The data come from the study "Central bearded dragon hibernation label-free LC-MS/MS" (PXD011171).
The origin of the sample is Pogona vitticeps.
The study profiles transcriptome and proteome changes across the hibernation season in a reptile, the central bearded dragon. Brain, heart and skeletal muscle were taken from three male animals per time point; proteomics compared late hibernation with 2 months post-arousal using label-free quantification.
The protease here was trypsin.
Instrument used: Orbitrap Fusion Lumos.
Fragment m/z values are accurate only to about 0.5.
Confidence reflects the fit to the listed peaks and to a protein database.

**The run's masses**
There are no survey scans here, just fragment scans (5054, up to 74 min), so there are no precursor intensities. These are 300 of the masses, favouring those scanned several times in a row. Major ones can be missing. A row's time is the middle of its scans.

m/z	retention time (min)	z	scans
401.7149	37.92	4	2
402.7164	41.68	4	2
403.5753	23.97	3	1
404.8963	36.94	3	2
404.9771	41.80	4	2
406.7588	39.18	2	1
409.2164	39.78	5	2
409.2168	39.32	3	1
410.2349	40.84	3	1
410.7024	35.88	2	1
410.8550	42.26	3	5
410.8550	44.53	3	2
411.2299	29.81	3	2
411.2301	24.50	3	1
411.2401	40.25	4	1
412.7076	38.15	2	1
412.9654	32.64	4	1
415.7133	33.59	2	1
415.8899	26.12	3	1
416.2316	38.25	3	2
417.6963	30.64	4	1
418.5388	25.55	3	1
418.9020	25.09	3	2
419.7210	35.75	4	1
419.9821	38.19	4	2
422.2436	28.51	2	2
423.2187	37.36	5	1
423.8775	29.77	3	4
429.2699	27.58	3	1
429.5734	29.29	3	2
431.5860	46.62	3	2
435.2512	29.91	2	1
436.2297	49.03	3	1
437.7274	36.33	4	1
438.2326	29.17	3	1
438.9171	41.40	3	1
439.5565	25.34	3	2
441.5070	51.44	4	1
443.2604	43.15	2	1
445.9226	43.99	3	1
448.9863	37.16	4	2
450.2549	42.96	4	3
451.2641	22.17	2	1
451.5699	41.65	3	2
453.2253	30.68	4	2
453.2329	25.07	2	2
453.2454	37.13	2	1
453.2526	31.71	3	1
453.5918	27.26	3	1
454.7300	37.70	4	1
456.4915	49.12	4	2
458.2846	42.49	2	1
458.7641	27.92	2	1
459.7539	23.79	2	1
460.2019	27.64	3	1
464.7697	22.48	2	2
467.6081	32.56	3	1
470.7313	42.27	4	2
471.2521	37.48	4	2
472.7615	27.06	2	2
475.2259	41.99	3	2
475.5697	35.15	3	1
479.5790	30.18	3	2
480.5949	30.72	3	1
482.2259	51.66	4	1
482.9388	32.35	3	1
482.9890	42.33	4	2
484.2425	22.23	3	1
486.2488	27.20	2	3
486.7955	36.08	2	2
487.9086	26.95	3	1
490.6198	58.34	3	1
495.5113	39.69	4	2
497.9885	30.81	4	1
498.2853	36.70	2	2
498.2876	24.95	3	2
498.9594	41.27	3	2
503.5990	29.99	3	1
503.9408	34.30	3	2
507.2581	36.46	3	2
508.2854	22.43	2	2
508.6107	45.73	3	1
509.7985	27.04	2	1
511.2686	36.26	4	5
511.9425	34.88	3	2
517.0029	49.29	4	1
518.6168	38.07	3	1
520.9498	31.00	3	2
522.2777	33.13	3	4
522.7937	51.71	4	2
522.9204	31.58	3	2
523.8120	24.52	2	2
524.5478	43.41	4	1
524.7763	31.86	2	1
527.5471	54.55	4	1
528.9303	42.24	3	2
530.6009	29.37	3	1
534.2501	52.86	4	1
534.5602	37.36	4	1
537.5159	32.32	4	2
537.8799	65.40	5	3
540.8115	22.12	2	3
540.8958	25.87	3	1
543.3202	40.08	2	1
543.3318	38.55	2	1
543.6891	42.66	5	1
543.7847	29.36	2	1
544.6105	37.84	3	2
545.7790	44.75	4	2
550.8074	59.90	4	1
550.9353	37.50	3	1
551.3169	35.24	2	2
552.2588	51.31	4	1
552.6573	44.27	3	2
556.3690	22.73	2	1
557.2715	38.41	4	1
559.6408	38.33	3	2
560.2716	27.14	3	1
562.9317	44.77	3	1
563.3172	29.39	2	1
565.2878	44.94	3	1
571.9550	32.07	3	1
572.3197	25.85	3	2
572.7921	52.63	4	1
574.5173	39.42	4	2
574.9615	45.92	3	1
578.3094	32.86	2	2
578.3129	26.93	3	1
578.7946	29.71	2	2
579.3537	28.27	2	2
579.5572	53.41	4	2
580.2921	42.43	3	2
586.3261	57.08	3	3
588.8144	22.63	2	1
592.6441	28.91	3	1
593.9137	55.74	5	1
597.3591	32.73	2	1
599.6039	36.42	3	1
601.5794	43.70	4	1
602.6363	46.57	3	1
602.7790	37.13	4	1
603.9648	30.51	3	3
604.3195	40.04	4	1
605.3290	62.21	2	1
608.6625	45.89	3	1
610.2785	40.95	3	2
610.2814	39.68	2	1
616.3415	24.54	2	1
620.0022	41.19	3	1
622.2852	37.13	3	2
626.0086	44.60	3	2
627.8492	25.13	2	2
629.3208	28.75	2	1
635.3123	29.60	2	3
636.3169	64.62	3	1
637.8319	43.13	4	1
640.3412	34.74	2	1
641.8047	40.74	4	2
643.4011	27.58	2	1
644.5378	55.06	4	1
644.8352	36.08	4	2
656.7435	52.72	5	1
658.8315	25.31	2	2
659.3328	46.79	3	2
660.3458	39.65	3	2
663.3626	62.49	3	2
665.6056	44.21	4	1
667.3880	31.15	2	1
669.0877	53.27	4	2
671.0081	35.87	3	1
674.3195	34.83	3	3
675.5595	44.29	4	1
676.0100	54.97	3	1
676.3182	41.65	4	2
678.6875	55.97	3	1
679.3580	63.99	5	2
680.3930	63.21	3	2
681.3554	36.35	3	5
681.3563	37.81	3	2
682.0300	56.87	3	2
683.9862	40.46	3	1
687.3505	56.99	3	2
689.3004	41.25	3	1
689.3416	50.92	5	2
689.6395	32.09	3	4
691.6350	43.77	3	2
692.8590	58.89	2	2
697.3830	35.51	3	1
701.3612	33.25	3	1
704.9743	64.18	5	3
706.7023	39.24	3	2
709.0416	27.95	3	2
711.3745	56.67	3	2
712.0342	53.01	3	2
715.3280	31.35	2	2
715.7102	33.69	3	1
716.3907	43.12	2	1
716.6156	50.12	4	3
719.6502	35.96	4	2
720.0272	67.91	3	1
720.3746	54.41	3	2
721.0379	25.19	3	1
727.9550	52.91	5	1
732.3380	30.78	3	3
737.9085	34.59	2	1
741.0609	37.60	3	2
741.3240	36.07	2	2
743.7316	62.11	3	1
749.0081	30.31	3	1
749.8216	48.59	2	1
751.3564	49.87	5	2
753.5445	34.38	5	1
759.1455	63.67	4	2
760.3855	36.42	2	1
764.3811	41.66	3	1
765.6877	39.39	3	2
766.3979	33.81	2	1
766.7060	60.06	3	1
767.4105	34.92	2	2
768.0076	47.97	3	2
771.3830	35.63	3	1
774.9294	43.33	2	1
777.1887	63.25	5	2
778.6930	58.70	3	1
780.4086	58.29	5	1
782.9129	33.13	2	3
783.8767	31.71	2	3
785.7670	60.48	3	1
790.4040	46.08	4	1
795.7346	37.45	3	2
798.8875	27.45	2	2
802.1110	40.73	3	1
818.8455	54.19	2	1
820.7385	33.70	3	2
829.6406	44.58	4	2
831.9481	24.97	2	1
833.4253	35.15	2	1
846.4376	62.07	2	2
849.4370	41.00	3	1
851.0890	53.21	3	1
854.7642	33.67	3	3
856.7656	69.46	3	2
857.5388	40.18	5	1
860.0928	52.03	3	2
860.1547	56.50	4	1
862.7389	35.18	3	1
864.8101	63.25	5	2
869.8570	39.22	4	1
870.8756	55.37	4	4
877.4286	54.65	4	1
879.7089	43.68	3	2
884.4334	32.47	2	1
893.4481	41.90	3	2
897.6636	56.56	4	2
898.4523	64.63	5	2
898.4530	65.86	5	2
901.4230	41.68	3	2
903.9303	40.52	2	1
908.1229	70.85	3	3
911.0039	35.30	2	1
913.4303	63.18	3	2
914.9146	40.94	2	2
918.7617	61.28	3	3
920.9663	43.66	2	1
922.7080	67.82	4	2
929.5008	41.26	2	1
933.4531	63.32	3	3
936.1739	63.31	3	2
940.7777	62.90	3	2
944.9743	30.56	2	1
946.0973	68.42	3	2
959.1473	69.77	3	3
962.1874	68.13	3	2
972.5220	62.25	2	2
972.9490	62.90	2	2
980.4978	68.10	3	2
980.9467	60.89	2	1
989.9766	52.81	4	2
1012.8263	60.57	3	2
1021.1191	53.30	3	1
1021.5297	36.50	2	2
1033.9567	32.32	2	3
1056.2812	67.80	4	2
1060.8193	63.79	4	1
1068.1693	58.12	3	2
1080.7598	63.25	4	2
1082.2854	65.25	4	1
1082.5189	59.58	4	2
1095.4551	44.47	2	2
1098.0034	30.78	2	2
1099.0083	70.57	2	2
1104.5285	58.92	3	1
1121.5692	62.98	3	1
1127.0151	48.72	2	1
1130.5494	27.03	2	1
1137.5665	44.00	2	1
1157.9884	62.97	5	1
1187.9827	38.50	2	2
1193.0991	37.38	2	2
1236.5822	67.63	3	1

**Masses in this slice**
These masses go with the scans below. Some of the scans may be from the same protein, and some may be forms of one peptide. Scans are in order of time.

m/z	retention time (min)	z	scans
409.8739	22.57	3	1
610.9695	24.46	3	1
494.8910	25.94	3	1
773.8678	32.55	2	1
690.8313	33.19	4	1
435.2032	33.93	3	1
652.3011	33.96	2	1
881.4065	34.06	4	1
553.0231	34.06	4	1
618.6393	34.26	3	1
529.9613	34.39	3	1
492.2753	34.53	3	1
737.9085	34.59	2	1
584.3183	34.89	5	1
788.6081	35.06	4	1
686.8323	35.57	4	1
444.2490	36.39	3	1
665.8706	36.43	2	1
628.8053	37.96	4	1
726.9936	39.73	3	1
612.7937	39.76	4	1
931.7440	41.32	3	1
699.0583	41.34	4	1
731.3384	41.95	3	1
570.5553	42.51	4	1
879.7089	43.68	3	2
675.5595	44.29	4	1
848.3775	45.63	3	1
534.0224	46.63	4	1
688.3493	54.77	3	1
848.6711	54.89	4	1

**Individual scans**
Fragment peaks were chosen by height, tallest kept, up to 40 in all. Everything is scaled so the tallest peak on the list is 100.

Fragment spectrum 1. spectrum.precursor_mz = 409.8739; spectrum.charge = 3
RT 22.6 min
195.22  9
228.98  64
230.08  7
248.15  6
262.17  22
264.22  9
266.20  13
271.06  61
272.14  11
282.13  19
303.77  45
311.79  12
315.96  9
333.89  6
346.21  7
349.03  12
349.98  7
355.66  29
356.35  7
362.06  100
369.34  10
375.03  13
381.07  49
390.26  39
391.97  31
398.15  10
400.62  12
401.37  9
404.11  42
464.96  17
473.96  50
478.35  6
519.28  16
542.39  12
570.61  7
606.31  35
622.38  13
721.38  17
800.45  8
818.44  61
Ions assigned: 262.17 = y2, 390.26 = y3, 519.28 = y4, 606.31 = y5, 303.77 = y5++, 721.38 = y6, 818.44 = y7, 473.96 = y8++, 542.39 = y9++, 362.06 = y9+++, 570.61 = y10++, 381.07 = y10+++, 282.13 = b3, 622.38 = b6, 311.79 = b6++, 355.66 = b7++, 800.45 = y7-H2O, 464.96 = y8-H2O++, 404.11 = parent-H2O+++
Suggested sequence: SGHKPDSEKSR [high]

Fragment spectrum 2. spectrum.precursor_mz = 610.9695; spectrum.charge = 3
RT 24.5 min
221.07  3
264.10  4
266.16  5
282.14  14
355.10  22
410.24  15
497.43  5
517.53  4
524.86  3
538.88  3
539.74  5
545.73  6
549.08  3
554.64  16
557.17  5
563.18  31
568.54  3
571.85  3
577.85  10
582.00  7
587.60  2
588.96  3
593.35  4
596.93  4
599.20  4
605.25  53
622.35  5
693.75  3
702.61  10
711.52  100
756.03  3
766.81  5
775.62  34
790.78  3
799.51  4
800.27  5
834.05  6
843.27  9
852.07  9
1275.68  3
Relative to scan 1, the neutral mass is about 603.29 Da heavier. Recurring here: that scan's b3. Shifted by that mass, divided by the ion's charge: that scan's y8++ to 775.62 (y14++ here), y9+++ to 563.18 (y15+++ here).
Ions assigned: 497.43 = y9++, 711.52 = y13++, 775.62 = y14++, 517.53 = y14+++, 563.18 = y15+++, 282.14 = b3, 410.24 = b4, 355.10 = b7++, 756.03 = b14++, 799.51 = b15++, 843.27 = b16++, 702.61 = y13-H2O++, 264.10 = b3-H2O, 834.05 = b16-H2O++
Suggested sequence: SGHKPDSEKSREATSSK [high]

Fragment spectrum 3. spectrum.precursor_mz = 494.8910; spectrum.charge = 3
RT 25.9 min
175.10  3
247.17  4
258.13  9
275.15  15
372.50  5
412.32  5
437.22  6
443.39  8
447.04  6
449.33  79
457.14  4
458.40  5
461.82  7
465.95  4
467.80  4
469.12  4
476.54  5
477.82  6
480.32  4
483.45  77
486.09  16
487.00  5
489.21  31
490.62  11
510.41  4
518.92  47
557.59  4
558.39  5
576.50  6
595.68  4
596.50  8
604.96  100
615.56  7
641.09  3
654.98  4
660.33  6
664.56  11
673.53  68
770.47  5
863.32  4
Ions assigned: 660.33 = y6, 518.92 = y9++, 576.50 = y10++, 604.96 = y11++, 673.53 = y12++, 449.33 = y12+++, 275.15 = b2, 447.04 = b4, 412.32 = b7++, 654.98 = b12++, 664.56 = y12-H2O++, 443.39 = y12-H2O+++, 258.13 = b2-NH3, 247.17 = a2, 489.21 = parent-H2O+++
Suggested sequence: HHGDYGRHSSSSR [high]

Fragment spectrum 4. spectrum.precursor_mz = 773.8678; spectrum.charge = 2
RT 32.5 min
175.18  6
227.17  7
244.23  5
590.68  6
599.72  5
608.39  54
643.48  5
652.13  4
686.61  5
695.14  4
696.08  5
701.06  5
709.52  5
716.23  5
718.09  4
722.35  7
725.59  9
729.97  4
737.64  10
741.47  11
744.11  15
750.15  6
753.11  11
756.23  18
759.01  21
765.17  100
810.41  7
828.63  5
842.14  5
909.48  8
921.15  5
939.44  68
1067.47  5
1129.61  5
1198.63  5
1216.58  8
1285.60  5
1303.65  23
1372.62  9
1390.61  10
Ions assigned: 175.18 = y1, 608.39 = y5, 810.41 = y7, 909.48 = y8, 1129.61 = y10, 1216.58 = y11, 1303.65 = y12, 939.44 = b9, 1067.47 = b10, 1372.62 = b13, 227.17 = b2-NH3, 765.17 = parent-H2O++
Suggested sequence: SRSSGYVSDKMSSR [high]

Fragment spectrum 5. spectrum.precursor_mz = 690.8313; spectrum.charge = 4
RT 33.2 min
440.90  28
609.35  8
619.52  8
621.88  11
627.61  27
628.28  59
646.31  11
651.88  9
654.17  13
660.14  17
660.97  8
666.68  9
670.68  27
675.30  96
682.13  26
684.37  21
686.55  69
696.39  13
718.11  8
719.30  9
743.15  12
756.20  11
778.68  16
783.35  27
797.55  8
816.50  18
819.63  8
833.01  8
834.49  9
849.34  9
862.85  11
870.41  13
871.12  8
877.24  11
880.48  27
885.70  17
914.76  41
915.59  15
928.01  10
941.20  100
Ions assigned: 609.35 = y5, 696.39 = y6, 783.35 = y7, 880.48 = y8, 440.90 = y8++, 684.37 = y13++, 877.24 = b15++, 941.20 = b16++, 686.55 = parent-H2O++++
Suggested sequence: SYERESMERPQKGSSKPSSLSM(ox)SR [fairly high]

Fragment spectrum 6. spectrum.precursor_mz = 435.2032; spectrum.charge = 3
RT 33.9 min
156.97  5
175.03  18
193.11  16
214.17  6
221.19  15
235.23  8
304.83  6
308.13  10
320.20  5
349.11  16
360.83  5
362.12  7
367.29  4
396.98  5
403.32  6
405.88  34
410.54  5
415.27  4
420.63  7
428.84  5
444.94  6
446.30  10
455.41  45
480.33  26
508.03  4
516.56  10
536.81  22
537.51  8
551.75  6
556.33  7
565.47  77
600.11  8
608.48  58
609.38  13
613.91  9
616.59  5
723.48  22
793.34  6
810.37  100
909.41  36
Compared with scan 4, the neutral mass is about 243.13 Da lighter. The peaks in common include scan 4's y5, y7 and y8.
Ions assigned: 349.11 = y3, 480.33 = y4, 608.48 = y5, 304.83 = y5++, 723.48 = y6, 362.12 = y6++, 810.37 = y7, 405.88 = y7++, 909.41 = y8, 455.41 = y8++, 536.81 = y9++, 793.34 = y7-NH3, 446.30 = y8-H2O++, 214.17 = b3-H2O, 175.03 = y1 or b2, 565.47 = y10++ or b11++, 600.11 = y11-H2O++ or y11-NH3++, 609.38 = y5 isotope
Suggested sequence: SSGYVSDKMSSR [high]

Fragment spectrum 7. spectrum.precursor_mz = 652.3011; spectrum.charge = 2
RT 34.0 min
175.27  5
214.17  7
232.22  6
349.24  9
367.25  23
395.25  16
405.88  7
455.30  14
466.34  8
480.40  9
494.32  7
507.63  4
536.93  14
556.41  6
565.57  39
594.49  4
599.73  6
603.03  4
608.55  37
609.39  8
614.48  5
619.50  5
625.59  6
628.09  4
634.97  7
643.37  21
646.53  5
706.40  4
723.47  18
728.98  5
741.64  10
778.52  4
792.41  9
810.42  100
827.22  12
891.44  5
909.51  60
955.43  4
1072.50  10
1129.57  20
The same neutral mass as scan 6, in a different charge state and at about the same time. The peaks in common include scan 6's y4, y5, y6, y7, y7++, y8, y8++ and y9++.
Ions assigned: 349.24 = y3, 480.40 = y4, 608.55 = y5, 723.47 = y6, 810.42 = y7, 405.88 = y7++, 909.51 = y8, 455.30 = y8++, 1072.50 = y9, 536.93 = y9++, 232.22 = b3, 395.25 = b4, 494.32 = b5, 955.43 = b9, 706.40 = y6-NH3, 792.41 = y7-H2O, 891.44 = y8-H2O, 214.17 = b3-H2O, 367.25 = a4, 466.34 = a5, 565.57 = y10++ or b11++, 1129.57 = y10 or b11, 643.37 = parent-H2O++, 609.39 = y5 isotope
Suggested sequence: SSGYVSDKMSSR [high]

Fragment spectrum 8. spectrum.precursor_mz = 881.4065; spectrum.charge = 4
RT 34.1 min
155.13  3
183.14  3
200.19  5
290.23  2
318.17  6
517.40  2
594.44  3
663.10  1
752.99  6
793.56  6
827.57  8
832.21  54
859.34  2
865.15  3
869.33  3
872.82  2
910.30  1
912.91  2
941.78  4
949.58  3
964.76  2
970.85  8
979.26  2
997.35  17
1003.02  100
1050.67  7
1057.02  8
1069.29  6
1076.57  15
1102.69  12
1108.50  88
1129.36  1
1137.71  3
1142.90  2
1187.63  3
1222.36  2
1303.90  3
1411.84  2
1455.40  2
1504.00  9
Ions assigned: 949.58 = y8, 1187.63 = y10, 594.44 = y10++, 865.15 = y15++, 1222.36 = y21++, 1303.90 = y22++, 1411.84 = y24++, 941.78 = y24+++, 1455.40 = y25++, 970.85 = y25+++, 1504.00 = y26++, 1003.02 = y26+++, 1076.57 = y28+++, 1108.50 = y29+++, 200.19 = b2, 517.40 = b5, 1102.69 = y29-H2O+++, 183.14 = b2-NH3
Suggested sequence: AQPGYPSSEYSQQSRQPSGYHHTSESQKSQR [fairly high]

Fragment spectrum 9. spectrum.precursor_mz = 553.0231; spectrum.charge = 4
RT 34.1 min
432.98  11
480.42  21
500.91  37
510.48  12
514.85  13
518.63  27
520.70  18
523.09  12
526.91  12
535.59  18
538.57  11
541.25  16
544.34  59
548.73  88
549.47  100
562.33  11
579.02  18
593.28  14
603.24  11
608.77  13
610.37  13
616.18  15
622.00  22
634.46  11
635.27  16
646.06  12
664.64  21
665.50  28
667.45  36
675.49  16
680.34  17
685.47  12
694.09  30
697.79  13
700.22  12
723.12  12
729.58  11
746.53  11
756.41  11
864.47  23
Ions assigned: 480.42 = y4, 593.28 = y5, 680.34 = y6, 864.47 = y8, 548.73 = parent-H2O++++
Suggested sequence: ESMERPQKGSSKPSSLSMSR [medium]

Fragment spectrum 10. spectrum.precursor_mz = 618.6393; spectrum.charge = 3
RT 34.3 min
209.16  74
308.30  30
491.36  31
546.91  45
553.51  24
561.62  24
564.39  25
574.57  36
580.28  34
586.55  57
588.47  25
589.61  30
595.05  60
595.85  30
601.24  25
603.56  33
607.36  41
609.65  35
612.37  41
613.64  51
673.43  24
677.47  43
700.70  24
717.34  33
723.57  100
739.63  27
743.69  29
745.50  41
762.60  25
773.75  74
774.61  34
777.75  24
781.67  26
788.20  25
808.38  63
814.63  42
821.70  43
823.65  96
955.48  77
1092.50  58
Ions assigned: 491.36 = y4, 677.47 = y6, 808.38 = y7, 955.48 = y8, 1092.50 = y9, 546.91 = y9++, 723.57 = y12++, 773.75 = y13++, 823.65 = y14++, 595.05 = y15+++, 209.16 = b2, 308.30 = b3, 762.60 = b7, 589.61 = b10++, 673.43 = b12-H2O++
Suggested sequence: AHVTPQKHFMADSTQR [high]

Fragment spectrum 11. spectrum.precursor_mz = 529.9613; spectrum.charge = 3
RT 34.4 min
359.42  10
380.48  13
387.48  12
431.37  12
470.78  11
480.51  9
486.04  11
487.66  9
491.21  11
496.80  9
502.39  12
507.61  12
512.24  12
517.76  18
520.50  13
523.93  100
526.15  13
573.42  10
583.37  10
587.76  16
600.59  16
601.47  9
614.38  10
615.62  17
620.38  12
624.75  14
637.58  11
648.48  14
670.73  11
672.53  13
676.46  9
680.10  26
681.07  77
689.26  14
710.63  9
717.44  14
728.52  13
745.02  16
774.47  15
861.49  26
Ions assigned: 620.38 = y5, 717.44 = y6, 359.42 = y6++, 774.47 = y7, 861.49 = y8, 431.37 = y8++, 587.76 = y11++, 637.58 = y12++, 681.07 = y13++, 745.02 = y14++, 614.38 = b6, 523.93 = parent-H2O+++
Suggested sequence: VKSVAEISGPSTREK [high]

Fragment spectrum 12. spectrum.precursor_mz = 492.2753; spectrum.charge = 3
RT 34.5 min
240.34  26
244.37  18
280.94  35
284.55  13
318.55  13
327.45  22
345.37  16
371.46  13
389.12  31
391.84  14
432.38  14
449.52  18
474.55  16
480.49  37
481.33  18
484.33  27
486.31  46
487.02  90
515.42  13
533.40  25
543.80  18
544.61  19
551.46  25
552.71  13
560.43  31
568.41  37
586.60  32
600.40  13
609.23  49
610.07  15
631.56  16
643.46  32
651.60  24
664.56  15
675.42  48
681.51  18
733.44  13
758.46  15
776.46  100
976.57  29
Ions assigned: 244.37 = y2, 345.37 = y3, 560.43 = y5, 280.94 = y5++, 675.42 = y6, 776.46 = y7, 389.12 = y7++, 976.57 = y9, 609.23 = y11++, 758.46 = y7-H2O, 600.40 = y11-H2O++, 568.41 = b5-H2O, 391.84 = b7-H2O++, 449.52 = b8-H2O++ or y12+++, 486.31 = parent-H2O+++
Suggested sequence: EKLQSITDSKTPK [high]

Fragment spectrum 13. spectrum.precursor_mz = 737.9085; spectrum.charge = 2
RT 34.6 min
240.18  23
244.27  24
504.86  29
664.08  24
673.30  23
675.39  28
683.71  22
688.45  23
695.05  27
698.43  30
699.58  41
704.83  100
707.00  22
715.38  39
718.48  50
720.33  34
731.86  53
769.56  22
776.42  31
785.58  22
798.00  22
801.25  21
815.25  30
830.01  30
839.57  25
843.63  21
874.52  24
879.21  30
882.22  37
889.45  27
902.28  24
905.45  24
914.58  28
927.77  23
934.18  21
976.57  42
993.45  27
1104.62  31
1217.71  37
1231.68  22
Same neutral mass as scan 12, in a different charge state and at about the same time. The peaks in common include scan 12's y2, y6, y7 and y9.
Ions assigned: 244.27 = y2, 675.39 = y6, 776.42 = y7, 889.45 = y8, 976.57 = y9, 1104.62 = y10, 1217.71 = y11, 699.58 = b6, 1231.68 = b11, 240.18 = b2-H2O
Suggested sequence: EKLQSITDSKTPK [high]

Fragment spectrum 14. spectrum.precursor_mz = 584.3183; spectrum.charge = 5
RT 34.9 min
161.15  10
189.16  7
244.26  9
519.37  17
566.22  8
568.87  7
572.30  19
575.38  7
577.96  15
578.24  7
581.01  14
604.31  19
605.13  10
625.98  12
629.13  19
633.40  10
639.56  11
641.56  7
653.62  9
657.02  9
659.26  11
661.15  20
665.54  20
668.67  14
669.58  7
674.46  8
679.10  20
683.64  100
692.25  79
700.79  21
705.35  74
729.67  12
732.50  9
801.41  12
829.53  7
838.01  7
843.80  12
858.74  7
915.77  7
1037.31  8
Ions assigned: 244.26 = y2, 639.56 = y6, 668.67 = y13++, 625.98 = y18+++, 1037.31 = y20++, 729.67 = y21+++, 801.41 = y23+++, 189.16 = b2, 604.31 = b6, 161.15 = a2, 732.50 = b7 or y14++, 581.01 = parent-H2O^5
Suggested sequence: TSAEQSKLPTGPQEKKPPASSEGKPLPK [fairly high]

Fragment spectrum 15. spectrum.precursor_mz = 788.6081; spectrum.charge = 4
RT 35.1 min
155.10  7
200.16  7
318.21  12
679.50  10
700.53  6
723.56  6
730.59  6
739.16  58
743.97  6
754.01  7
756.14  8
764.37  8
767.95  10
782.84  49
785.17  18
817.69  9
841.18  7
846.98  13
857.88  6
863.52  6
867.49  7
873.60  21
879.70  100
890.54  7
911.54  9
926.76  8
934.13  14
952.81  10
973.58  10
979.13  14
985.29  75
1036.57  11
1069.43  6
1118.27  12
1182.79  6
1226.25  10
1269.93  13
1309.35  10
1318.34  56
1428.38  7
Relative to scan 8, the neutral mass is about 371.19 Da lighter. Shared peaks include scan 8's b2. Shifted by that mass, divided by the ion's charge: that scan's y21++ to 1036.57 (y18++ here), y22++ to 1118.27 (y19++ here), y24++ to 1226.25 (y21++ here), y24+++ to 817.69 (y21+++ here), y25++ to 1269.93 (y22++ here).
Ions assigned: 1036.57 = y18++, 1118.27 = y19++, 1182.79 = y20++, 1226.25 = y21++, 817.69 = y21+++, 1269.93 = y22++, 846.98 = y22+++, 1318.34 = y23++, 1428.38 = y25++, 952.81 = y25+++, 200.16 = b2, 756.14 = b14++, 782.84 = y20-H2O+++, 1309.35 = y23-H2O++, 679.50 = y6 or y12++, 979.13 = y26-H2O+++ or y26-NH3+++
Suggested sequence: AQPGYPSSEYSQQSRQPSGYHHTSESQK [fairly high]

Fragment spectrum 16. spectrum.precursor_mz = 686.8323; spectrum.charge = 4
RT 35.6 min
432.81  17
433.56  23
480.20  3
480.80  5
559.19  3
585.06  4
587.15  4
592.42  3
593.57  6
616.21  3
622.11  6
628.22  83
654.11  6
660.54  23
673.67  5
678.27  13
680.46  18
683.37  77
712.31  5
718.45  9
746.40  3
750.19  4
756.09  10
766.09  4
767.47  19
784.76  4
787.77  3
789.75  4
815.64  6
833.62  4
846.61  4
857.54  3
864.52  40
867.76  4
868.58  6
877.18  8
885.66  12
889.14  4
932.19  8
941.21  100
Compared with scan 5, this peptide measures about 16.00 Da lighter. Shared peaks include scan 5's b15++ and b16++. Shifted by that mass, divided by the ion's charge: that scan's y5 to 593.57, y6 to 680.46, y7 to 767.47, y8 to 864.52, y8++ to 432.81.
Ions assigned: 480.20 = y4, 593.57 = y5, 680.46 = y6, 767.47 = y7, 864.52 = y8, 432.81 = y8++, 833.62 = b14++, 877.18 = b15++, 941.21 = b16++, 718.45 = b19+++, 756.09 = b20+++
Suggested sequence: SYERESMERPQKGSSKPSSLSMSR [fairly high]

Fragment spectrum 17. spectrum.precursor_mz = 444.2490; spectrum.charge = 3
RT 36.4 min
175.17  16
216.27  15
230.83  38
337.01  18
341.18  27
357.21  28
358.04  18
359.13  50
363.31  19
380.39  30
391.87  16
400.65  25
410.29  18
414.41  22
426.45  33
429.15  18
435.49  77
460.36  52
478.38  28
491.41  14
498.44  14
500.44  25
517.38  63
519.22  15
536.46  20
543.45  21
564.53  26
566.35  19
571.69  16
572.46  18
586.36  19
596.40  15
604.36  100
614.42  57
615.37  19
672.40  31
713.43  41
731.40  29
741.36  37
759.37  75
Relative to scan 11, this peptide measures about 257.14 Da lighter. Recurring here: scan 11's b6. Moved by the same mass, divided by the ion's charge: scan 11's y5 to 363.31 (y3 here), y6 to 460.36 (y4 here), y6++ to 230.83 (y4++ here), y7 to 517.38 (y5 here), y8 to 604.36 (y6 here).
Ions assigned: 175.17 = y1, 363.31 = y3, 460.36 = y4, 230.83 = y4++, 517.38 = y5, 604.36 = y6, 359.13 = y7++, 414.41 = b4, 614.42 = b6, 596.40 = b6-H2O, 615.37 = b6 isotope
Suggested sequence: VKSVAEISGPSTR [high]

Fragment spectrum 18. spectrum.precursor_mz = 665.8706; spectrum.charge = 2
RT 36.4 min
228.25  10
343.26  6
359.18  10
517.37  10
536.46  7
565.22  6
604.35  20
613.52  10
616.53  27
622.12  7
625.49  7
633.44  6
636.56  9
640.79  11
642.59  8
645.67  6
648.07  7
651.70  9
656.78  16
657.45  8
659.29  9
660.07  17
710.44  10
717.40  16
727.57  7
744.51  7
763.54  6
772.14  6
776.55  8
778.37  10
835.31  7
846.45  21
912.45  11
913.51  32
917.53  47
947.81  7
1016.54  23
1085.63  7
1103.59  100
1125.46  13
Same neutral mass as scan 17, at another charge and at about the same time. Recurring here: scan 17's y5, y6 and y7++.
Ions assigned: 517.37 = y5, 604.35 = y6, 717.40 = y7, 359.18 = y7++, 846.45 = y8, 917.53 = y9, 1016.54 = y10, 1103.59 = y11, 616.53 = y12++, 228.25 = b2, 727.57 = b7, 1085.63 = y11-H2O, 710.44 = b7-NH3, 656.78 = parent-H2O++
Suggested sequence: VKSVAEISGPSTR [high]

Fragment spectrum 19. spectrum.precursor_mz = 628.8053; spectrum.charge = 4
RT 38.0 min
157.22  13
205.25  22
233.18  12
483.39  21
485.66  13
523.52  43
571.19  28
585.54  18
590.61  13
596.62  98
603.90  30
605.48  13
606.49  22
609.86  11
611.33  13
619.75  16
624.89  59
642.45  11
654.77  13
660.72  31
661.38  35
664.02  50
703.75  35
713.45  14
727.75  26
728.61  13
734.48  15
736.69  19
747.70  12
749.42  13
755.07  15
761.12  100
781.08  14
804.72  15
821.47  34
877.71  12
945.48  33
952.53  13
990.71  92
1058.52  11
Ions assigned: 605.48 = y5, 734.48 = y6, 821.47 = y7, 952.53 = y8, 606.49 = y11++, 664.02 = y12++, 727.75 = y13++, 485.66 = y13+++, 523.52 = y14+++, 877.71 = y16++, 990.71 = y18++, 660.72 = y18+++, 703.75 = y19+++, 761.12 = y21+++, 804.72 = y22+++, 233.18 = b2, 945.48 = b9, 1058.52 = b10, 781.08 = b15++, 157.22 = y1-H2O, 642.45 = b12-H2O++, 205.25 = a2
Suggested sequence: TMATKPEADIKDSTAMSESQKSR [high]

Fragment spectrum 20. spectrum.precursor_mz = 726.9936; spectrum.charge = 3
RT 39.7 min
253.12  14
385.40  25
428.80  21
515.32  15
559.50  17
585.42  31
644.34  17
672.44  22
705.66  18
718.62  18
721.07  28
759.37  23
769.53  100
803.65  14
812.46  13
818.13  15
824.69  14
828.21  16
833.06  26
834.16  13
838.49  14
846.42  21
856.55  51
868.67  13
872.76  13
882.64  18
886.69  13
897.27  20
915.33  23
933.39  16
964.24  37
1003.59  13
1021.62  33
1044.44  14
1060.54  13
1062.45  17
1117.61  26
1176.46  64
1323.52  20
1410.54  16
Ions assigned: 585.42 = y5, 672.44 = y6, 769.53 = y7, 385.40 = y7++, 856.55 = y8, 428.80 = y8++, 1003.59 = y9, 1060.54 = y10, 1117.61 = y11, 559.50 = y11++, 833.06 = y16++, 882.64 = y17++, 964.24 = y18++, 1021.62 = y19++, 253.12 = b2, 515.32 = b4, 644.34 = b5, 759.37 = b6, 933.39 = b8, 1062.45 = b9, 1176.46 = b11, 1323.52 = b12, 1410.54 = b13, 705.66 = b13++, 838.49 = y8-H2O, 915.33 = b8-H2O, 1044.44 = b9-H2O, 846.42 = b7 or b16++, 721.07 = parent-H2O+++
Suggested sequence: HDYVEDSSEGGFSPSPGRQK [high]

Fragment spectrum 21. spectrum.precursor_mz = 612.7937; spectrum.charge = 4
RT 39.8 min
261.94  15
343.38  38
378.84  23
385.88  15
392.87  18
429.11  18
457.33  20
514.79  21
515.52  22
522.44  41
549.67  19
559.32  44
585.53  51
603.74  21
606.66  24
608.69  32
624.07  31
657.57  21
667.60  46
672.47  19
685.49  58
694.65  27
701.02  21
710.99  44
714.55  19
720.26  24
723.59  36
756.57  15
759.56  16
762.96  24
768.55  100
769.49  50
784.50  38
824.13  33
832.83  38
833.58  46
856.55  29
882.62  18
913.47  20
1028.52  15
Relative to scan 20, the neutral mass is about 269.19 Da heavier. The peaks in common include that scan's y5, y6, y7, y8, y8++, y11++, y16++ and y17++. Moved by the same mass: scan 20's b2 to 522.44 (b4 here), b4 to 784.50 (b6 here), b5 to 913.47 (b7 here), b6 to 1028.52 (b8 here).
Ions assigned: 585.53 = y5, 672.47 = y6, 769.49 = y7, 856.55 = y8, 429.11 = y8++, 559.32 = y11++, 624.07 = y12++, 667.60 = y13++, 710.99 = y14++, 768.55 = y15++, 832.83 = y16++, 882.62 = y17++, 522.44 = b4, 261.94 = b4++, 685.49 = b5, 343.38 = b5++, 784.50 = b6, 392.87 = b6++, 913.47 = b7, 457.33 = b7++, 1028.52 = b8, 514.79 = b8++, 723.59 = b13++, 759.56 = y15-H2O++, 657.57 = b11-H2O++, 714.55 = b13-H2O++, 608.69 = parent-H2O++++
Suggested sequence: LRHDYVEDSSEGGFSPSPGRQK [high]

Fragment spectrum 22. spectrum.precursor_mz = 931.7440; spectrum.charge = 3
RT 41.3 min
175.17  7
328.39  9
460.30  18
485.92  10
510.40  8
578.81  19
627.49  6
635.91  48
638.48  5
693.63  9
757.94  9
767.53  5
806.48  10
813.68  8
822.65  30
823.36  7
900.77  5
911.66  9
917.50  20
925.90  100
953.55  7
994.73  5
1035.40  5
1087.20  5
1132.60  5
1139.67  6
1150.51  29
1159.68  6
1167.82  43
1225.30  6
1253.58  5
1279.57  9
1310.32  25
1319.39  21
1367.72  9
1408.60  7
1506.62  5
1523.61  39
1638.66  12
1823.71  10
Ions assigned: 175.17 = y1, 328.39 = y5++, 485.92 = y7++, 578.81 = y9++, 635.91 = y10++, 693.63 = y11++, 757.94 = y12++, 822.65 = y13++, 994.73 = y16++, 1167.82 = y19++, 1225.30 = y20++, 1319.39 = y22++, 460.30 = b4, 806.48 = b7, 1035.40 = b9, 1150.51 = b10, 1279.57 = b11, 1408.60 = b12, 1523.61 = b13, 1823.71 = b16, 510.40 = y4-NH3, 638.48 = y5-NH3, 767.53 = y6-NH3, 953.55 = y7-NH3, 1139.67 = y9-NH3, 1253.58 = y10-NH3, 1367.72 = y11-H2O, 917.50 = b8-NH3, 1132.60 = b10-H2O, 1506.62 = b13-NH3, 1310.32 = b22++ or y22-H2O++, 925.90 = parent-H2O+++
Suggested sequence: RSTDC(cam)SVQTDEEDNGEWEQPVRR [high]

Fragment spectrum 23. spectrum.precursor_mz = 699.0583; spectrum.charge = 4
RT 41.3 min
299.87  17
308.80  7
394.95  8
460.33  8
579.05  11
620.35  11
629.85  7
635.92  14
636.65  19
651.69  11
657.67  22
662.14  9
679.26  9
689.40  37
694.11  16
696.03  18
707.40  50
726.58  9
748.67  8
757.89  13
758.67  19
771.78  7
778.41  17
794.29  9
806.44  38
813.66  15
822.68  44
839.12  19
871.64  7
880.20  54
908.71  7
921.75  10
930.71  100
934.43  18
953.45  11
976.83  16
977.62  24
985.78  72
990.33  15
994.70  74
The same neutral mass as scan 22, in a different charge state and at about the same time. Recurring here: scan 22's b4, b7, y9++, y10++, y12++, y13++ and y16++.
Ions assigned: 579.05 = y9++, 635.92 = y10++, 757.89 = y12++, 822.68 = y13++, 880.20 = y14++, 930.71 = y15++, 994.70 = y16++, 460.33 = b4, 620.35 = b5, 707.40 = b6, 806.44 = b7, 934.43 = b8, 813.66 = y13-H2O++, 689.40 = b6-H2O, 696.03 = b12-H2O++, 839.12 = b15-H2O++, 778.41 = a7
Suggested sequence: RSTDC(cam)SVQTDEEDNGEWEQPVRR [fairly high]

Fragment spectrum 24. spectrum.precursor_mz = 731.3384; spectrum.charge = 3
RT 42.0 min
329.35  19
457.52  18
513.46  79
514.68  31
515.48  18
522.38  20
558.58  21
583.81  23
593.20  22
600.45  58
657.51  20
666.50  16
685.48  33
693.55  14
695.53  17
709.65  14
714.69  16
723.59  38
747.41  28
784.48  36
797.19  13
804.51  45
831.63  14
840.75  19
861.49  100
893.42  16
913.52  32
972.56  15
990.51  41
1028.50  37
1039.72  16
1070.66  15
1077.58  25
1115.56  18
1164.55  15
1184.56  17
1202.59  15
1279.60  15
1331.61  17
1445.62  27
Relative to scan 21, the neutral mass is about 256.15 Da lighter. Recurring here: scan 21's b4, b5, b6, b7, b7++, b8 and b13++. Moved by the same mass: scan 21's y5 to 329.35 (y3 here), y7 to 513.46 (y5 here), y8 to 600.45 (y6 here).
Ions assigned: 329.35 = y3, 513.46 = y5, 600.45 = y6, 747.41 = y7, 804.51 = y8, 861.49 = y9, 990.51 = y10, 1077.58 = y11, 1164.55 = y12, 1279.60 = y13, 893.42 = y17++, 522.38 = b4, 685.48 = b5, 784.48 = b6, 913.52 = b7, 457.52 = b7++, 1028.50 = b8, 1115.56 = b9, 558.58 = b9++, 1202.59 = b10, 1331.61 = b11, 666.50 = b11++, 1445.62 = b13, 723.59 = b13++, 797.19 = b14++, 840.75 = b15++, 1184.56 = b10-H2O, 831.63 = b15-H2O++, 657.51 = b11-H2O++ or a5
Suggested sequence: LRHDYVEDSSEGGFSPSPGR [high]

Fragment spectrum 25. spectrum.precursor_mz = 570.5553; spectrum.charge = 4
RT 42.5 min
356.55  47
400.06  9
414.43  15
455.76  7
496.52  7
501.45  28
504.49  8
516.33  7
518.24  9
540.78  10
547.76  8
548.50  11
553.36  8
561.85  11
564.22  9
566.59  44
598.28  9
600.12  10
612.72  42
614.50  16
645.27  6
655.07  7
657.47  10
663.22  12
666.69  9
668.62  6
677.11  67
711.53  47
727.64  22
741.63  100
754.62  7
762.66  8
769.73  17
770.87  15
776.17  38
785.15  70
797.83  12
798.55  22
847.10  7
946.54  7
Ions assigned: 414.43 = y4, 501.45 = y5, 614.50 = y6, 711.53 = y7, 356.55 = y7++, 798.55 = y8, 400.06 = y8++, 657.47 = y18+++, 547.76 = b10++, 612.72 = b11++, 677.11 = b12++, 741.63 = b13++, 785.15 = b14++, 776.17 = b14-H2O++
Suggested sequence: GRPPIRTQTSEEESPISPLGK [high]

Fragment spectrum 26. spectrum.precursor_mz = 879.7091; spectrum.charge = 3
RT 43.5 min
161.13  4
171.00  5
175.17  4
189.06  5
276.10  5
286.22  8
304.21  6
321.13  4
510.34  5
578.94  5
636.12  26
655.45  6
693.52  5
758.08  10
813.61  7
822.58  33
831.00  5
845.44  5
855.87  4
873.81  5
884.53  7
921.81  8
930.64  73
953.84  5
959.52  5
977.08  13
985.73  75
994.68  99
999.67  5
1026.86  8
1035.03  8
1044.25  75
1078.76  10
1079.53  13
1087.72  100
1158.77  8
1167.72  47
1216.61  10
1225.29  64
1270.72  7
Compared with scan 23, this peptide measures about 156.10 Da lighter. Shared peaks include that scan's y9++, y10++, y12++, y13++, y15++ and y16++. Moved by the same mass: that scan's b4 to 304.21 (b3 here).
Ions assigned: 175.17 = y1, 655.45 = y5, 578.94 = y9++, 1270.72 = y10, 636.12 = y10++, 693.52 = y11++, 758.08 = y12++, 822.58 = y13++, 930.64 = y15++, 994.68 = y16++, 1044.25 = y17++, 1087.72 = y18++, 1167.72 = y19++, 1225.29 = y20++, 189.06 = b2, 304.21 = b3, 510.34 = y4-NH3, 813.61 = y13-H2O++, 985.73 = y16-H2O++, 1035.03 = y17-H2O++, 1078.76 = y18-H2O++, 1158.77 = y19-H2O++, 286.22 = b3-H2O, 161.13 = a2, 921.81 = y15-H2O++ or y15-NH3++, 873.81 = parent-H2O+++
Suggested sequence: STDC(cam)SVQTDEEDNGEWEQPVRR [high]

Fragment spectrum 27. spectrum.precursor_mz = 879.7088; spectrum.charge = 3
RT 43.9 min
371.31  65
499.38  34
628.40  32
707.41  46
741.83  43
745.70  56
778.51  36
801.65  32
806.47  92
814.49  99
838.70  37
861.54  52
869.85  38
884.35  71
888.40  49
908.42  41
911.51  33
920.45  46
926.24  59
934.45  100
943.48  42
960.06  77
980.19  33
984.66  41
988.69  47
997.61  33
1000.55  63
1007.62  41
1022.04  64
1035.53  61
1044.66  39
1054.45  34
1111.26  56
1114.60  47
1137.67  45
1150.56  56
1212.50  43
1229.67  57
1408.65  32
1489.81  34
Relative to scan 23, this peptide measures about 156.10 Da lighter. The peaks in common include scan 23's b6, b7 and b8.
Ions assigned: 371.31 = y3, 499.38 = y4, 628.40 = y5, 814.49 = y6, 943.48 = y7, 1000.55 = y8, 1114.60 = y9, 1229.67 = y10, 707.41 = b6, 806.47 = b7, 934.45 = b8, 1035.53 = b9, 1150.56 = b10, 1408.65 = b12
Suggested sequence: RSTDC(cam)SVQTDEEDNGEWEQPVR [high]

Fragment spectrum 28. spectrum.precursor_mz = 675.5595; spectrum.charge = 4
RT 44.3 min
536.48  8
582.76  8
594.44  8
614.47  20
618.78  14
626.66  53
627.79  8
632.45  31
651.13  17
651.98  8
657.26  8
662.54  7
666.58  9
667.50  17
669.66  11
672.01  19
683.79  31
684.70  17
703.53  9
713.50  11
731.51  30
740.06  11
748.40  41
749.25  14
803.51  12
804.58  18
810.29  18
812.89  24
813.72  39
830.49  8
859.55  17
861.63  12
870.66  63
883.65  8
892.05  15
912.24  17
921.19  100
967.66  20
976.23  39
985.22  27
Ions assigned: 626.66 = y10++, 812.89 = y13++, 870.66 = y14++, 921.19 = y15++, 985.22 = y16++, 632.45 = b6, 731.51 = b7, 859.55 = b8, 667.50 = b12++, 536.48 = y13-H2O+++, 614.47 = b6-H2O or y15+++, 683.79 = y11++ or b18+++, 748.40 = y12++ or y19+++
Suggested sequence: KITDSSVQTDEEDGEEHFYASRR [fairly high]

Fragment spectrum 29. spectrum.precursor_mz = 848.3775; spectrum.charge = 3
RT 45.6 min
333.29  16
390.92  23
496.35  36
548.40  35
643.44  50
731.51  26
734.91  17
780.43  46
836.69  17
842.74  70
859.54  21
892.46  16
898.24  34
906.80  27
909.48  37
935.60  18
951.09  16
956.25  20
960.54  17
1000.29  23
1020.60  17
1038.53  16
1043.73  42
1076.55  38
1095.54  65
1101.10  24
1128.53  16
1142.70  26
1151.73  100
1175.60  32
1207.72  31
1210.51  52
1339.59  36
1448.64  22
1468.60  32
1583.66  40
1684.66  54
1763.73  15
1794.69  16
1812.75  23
Relative to scan 28, the neutral mass is about 156.10 Da lighter. Shared peaks include scan 28's b7 and b8. Shifted by that mass, divided by the ion's charge: scan 28's y10++ to 548.40 (y9++ here), y13++ to 734.91 (y12++ here), y16++ to 906.80 (y15++ here).
Ions assigned: 333.29 = y3, 496.35 = y4, 643.44 = y5, 780.43 = y6, 390.92 = y6++, 909.48 = y7, 1038.53 = y8, 1095.54 = y9, 548.40 = y9++, 1210.51 = y10, 1339.59 = y11, 1468.60 = y12, 734.91 = y12++, 1583.66 = y13, 1684.66 = y14, 1812.75 = y15, 906.80 = y15++, 956.25 = y16++, 1000.29 = y17++, 1043.73 = y18++, 1101.10 = y19++, 1151.73 = y20++, 731.51 = b7, 859.54 = b8, 960.54 = b9, 1448.64 = b13, 1763.73 = b16, 951.09 = b17++, 892.46 = y7-NH3, 1794.69 = y15-H2O, 1142.70 = y20-H2O++
Suggested sequence: KITDSSVQTDEEDGEEHFYASR [high]

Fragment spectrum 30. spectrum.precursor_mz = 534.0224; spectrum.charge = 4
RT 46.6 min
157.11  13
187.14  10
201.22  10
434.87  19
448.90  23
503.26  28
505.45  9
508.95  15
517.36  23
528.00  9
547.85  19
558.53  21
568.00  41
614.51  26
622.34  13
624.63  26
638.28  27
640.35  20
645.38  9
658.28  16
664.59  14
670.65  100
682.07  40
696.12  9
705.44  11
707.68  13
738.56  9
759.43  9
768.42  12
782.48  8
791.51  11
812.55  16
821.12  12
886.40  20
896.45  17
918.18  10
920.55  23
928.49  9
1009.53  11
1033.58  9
Ions assigned: 791.51 = y6, 920.55 = y7, 1033.58 = y8, 568.00 = y9++, 624.63 = y10++, 682.07 = y11++, 738.56 = y12++, 658.28 = b6, 886.40 = b8, 645.38 = y5-H2O, 640.35 = b6-H2O, 517.36 = y4-NH3 or y8++
Suggested sequence: MHQSSSLDLTLEQEMKKK [fairly high]

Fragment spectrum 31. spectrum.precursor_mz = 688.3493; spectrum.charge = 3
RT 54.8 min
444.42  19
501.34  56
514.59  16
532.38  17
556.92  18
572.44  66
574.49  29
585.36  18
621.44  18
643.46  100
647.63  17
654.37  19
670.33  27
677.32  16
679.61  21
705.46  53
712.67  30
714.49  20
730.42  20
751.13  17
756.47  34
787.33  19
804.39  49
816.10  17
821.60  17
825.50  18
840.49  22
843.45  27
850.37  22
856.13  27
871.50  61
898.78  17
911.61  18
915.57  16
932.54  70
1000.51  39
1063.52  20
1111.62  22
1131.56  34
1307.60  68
Ions assigned: 444.42 = y4, 501.34 = y5, 572.44 = y6, 643.46 = y7, 756.47 = y8, 871.50 = y9, 1000.51 = y10, 1131.56 = y11, 705.46 = b6, 804.39 = b7, 932.54 = b8, 1063.52 = b9, 532.38 = b9++, 1307.60 = b11, 654.37 = b11++, 621.44 = y12-H2O++, 787.33 = b7-NH3, 677.32 = a6, 850.37 = b16-NH3++ or b16-H2O++, 915.57 = y17-H2O++ or b8-NH3
Suggested sequence: KSQVMMVQMEDIAAGPVTK [high]

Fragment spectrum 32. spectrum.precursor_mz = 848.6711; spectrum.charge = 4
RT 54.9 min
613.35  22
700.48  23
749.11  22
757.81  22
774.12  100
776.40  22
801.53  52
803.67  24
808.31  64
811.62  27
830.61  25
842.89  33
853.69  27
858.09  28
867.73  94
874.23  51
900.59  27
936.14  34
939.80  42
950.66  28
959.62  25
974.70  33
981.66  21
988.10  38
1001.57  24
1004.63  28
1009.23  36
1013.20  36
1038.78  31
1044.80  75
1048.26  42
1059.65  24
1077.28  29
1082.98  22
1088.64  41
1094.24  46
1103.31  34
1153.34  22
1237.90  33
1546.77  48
Ions assigned: 1546.77 = y13, 774.12 = y13++, 830.61 = y14++, 874.23 = y15++, 939.80 = y16++, 1082.98 = y19++, 988.10 = y26+++, 757.81 = b14++, 959.62 = y8-NH3, 858.09 = b16-H2O++, 1044.80 = y28+++ or b28+++
Suggested sequence: YPGLQRPLTNSASEMSLPTEDQWETSRGIK [fairly high]

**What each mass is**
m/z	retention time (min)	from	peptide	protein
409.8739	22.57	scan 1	SGHKPDSEKSR	BSN
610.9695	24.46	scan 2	SGHKPDSEKSREATSSK	BSN
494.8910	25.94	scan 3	HHGDYGRHSSSSR	BSN
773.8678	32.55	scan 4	SRSSGYVSDKMSSR	BSN
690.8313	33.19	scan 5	SYERESMERPQKGSSKPSSLSM(ox)SR	BSN
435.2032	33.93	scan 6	SSGYVSDKMSSR	BSN
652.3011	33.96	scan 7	SSGYVSDKMSSR	BSN
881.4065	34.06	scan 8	AQPGYPSSEYSQQSRQPSGYHHTSESQKSQR	BSN
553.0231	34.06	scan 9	ESMERPQKGSSKPSSLSMSR (uncertain)	BSN, if the peptide is right
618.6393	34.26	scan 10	AHVTPQKHFMADSTQR	BSN
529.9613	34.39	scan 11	VKSVAEISGPSTREK	BSN
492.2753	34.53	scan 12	EKLQSITDSKTPK	BSN
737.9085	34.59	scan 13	EKLQSITDSKTPK	BSN
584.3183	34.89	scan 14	TSAEQSKLPTGPQEKKPPASSEGKPLPK	BSN
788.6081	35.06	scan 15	AQPGYPSSEYSQQSRQPSGYHHTSESQK	BSN
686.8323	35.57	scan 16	SYERESMERPQKGSSKPSSLSMSR	BSN
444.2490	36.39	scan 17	VKSVAEISGPSTR	BSN
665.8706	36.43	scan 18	VKSVAEISGPSTR	BSN
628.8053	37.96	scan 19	TMATKPEADIKDSTAMSESQKSR	BSN
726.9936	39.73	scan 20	HDYVEDSSEGGFSPSPGRQK	BSN
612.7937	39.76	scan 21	LRHDYVEDSSEGGFSPSPGRQK	BSN
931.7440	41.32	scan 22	RSTDC(cam)SVQTDEEDNGEWEQPVRR	BSN
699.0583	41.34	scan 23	RSTDC(cam)SVQTDEEDNGEWEQPVRR	BSN
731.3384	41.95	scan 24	LRHDYVEDSSEGGFSPSPGR	BSN
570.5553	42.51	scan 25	GRPPIRTQTSEEESPISPLGK	BSN
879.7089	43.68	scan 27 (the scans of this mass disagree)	RSTDC(cam)SVQTDEEDNGEWEQPVR	BSN
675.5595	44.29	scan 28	KITDSSVQTDEEDGEEHFYASRR	BSN
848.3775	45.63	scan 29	KITDSSVQTDEEDGEEHFYASR	BSN
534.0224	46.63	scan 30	MHQSSSLDLTLEQEMKKK	BSN
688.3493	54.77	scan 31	KSQVMMVQMEDIAAGPVTK	BSN
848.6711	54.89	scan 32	YPGLQRPLTNSASEMSLPTEDQWETSRGIK	BSN

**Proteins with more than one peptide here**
- Scans 1, 2, 3, 4, 5, 6, 7, 8, 10, 11, 12, 13, 14, 15, 16, 17, 18, 19, 20, 21, 22, 23, 24, 25, 26, 27, 28, 29, 30, 31 and 32: 26 peptides of Protein bassoon isoform X1 (BSN, A0ABM5FKL8). These scans cover residues 556-583, 601-623, 776-797, 840-856, 1230-1247, 1396-1421, 1858-1876, 2568-2597, 2622-2644, 2649-2671, 2861-2876, 3511-3524, 3530-3574, 3711-3723 and 3765-3795 of its 4044 residues. Scan 9 may belong here too.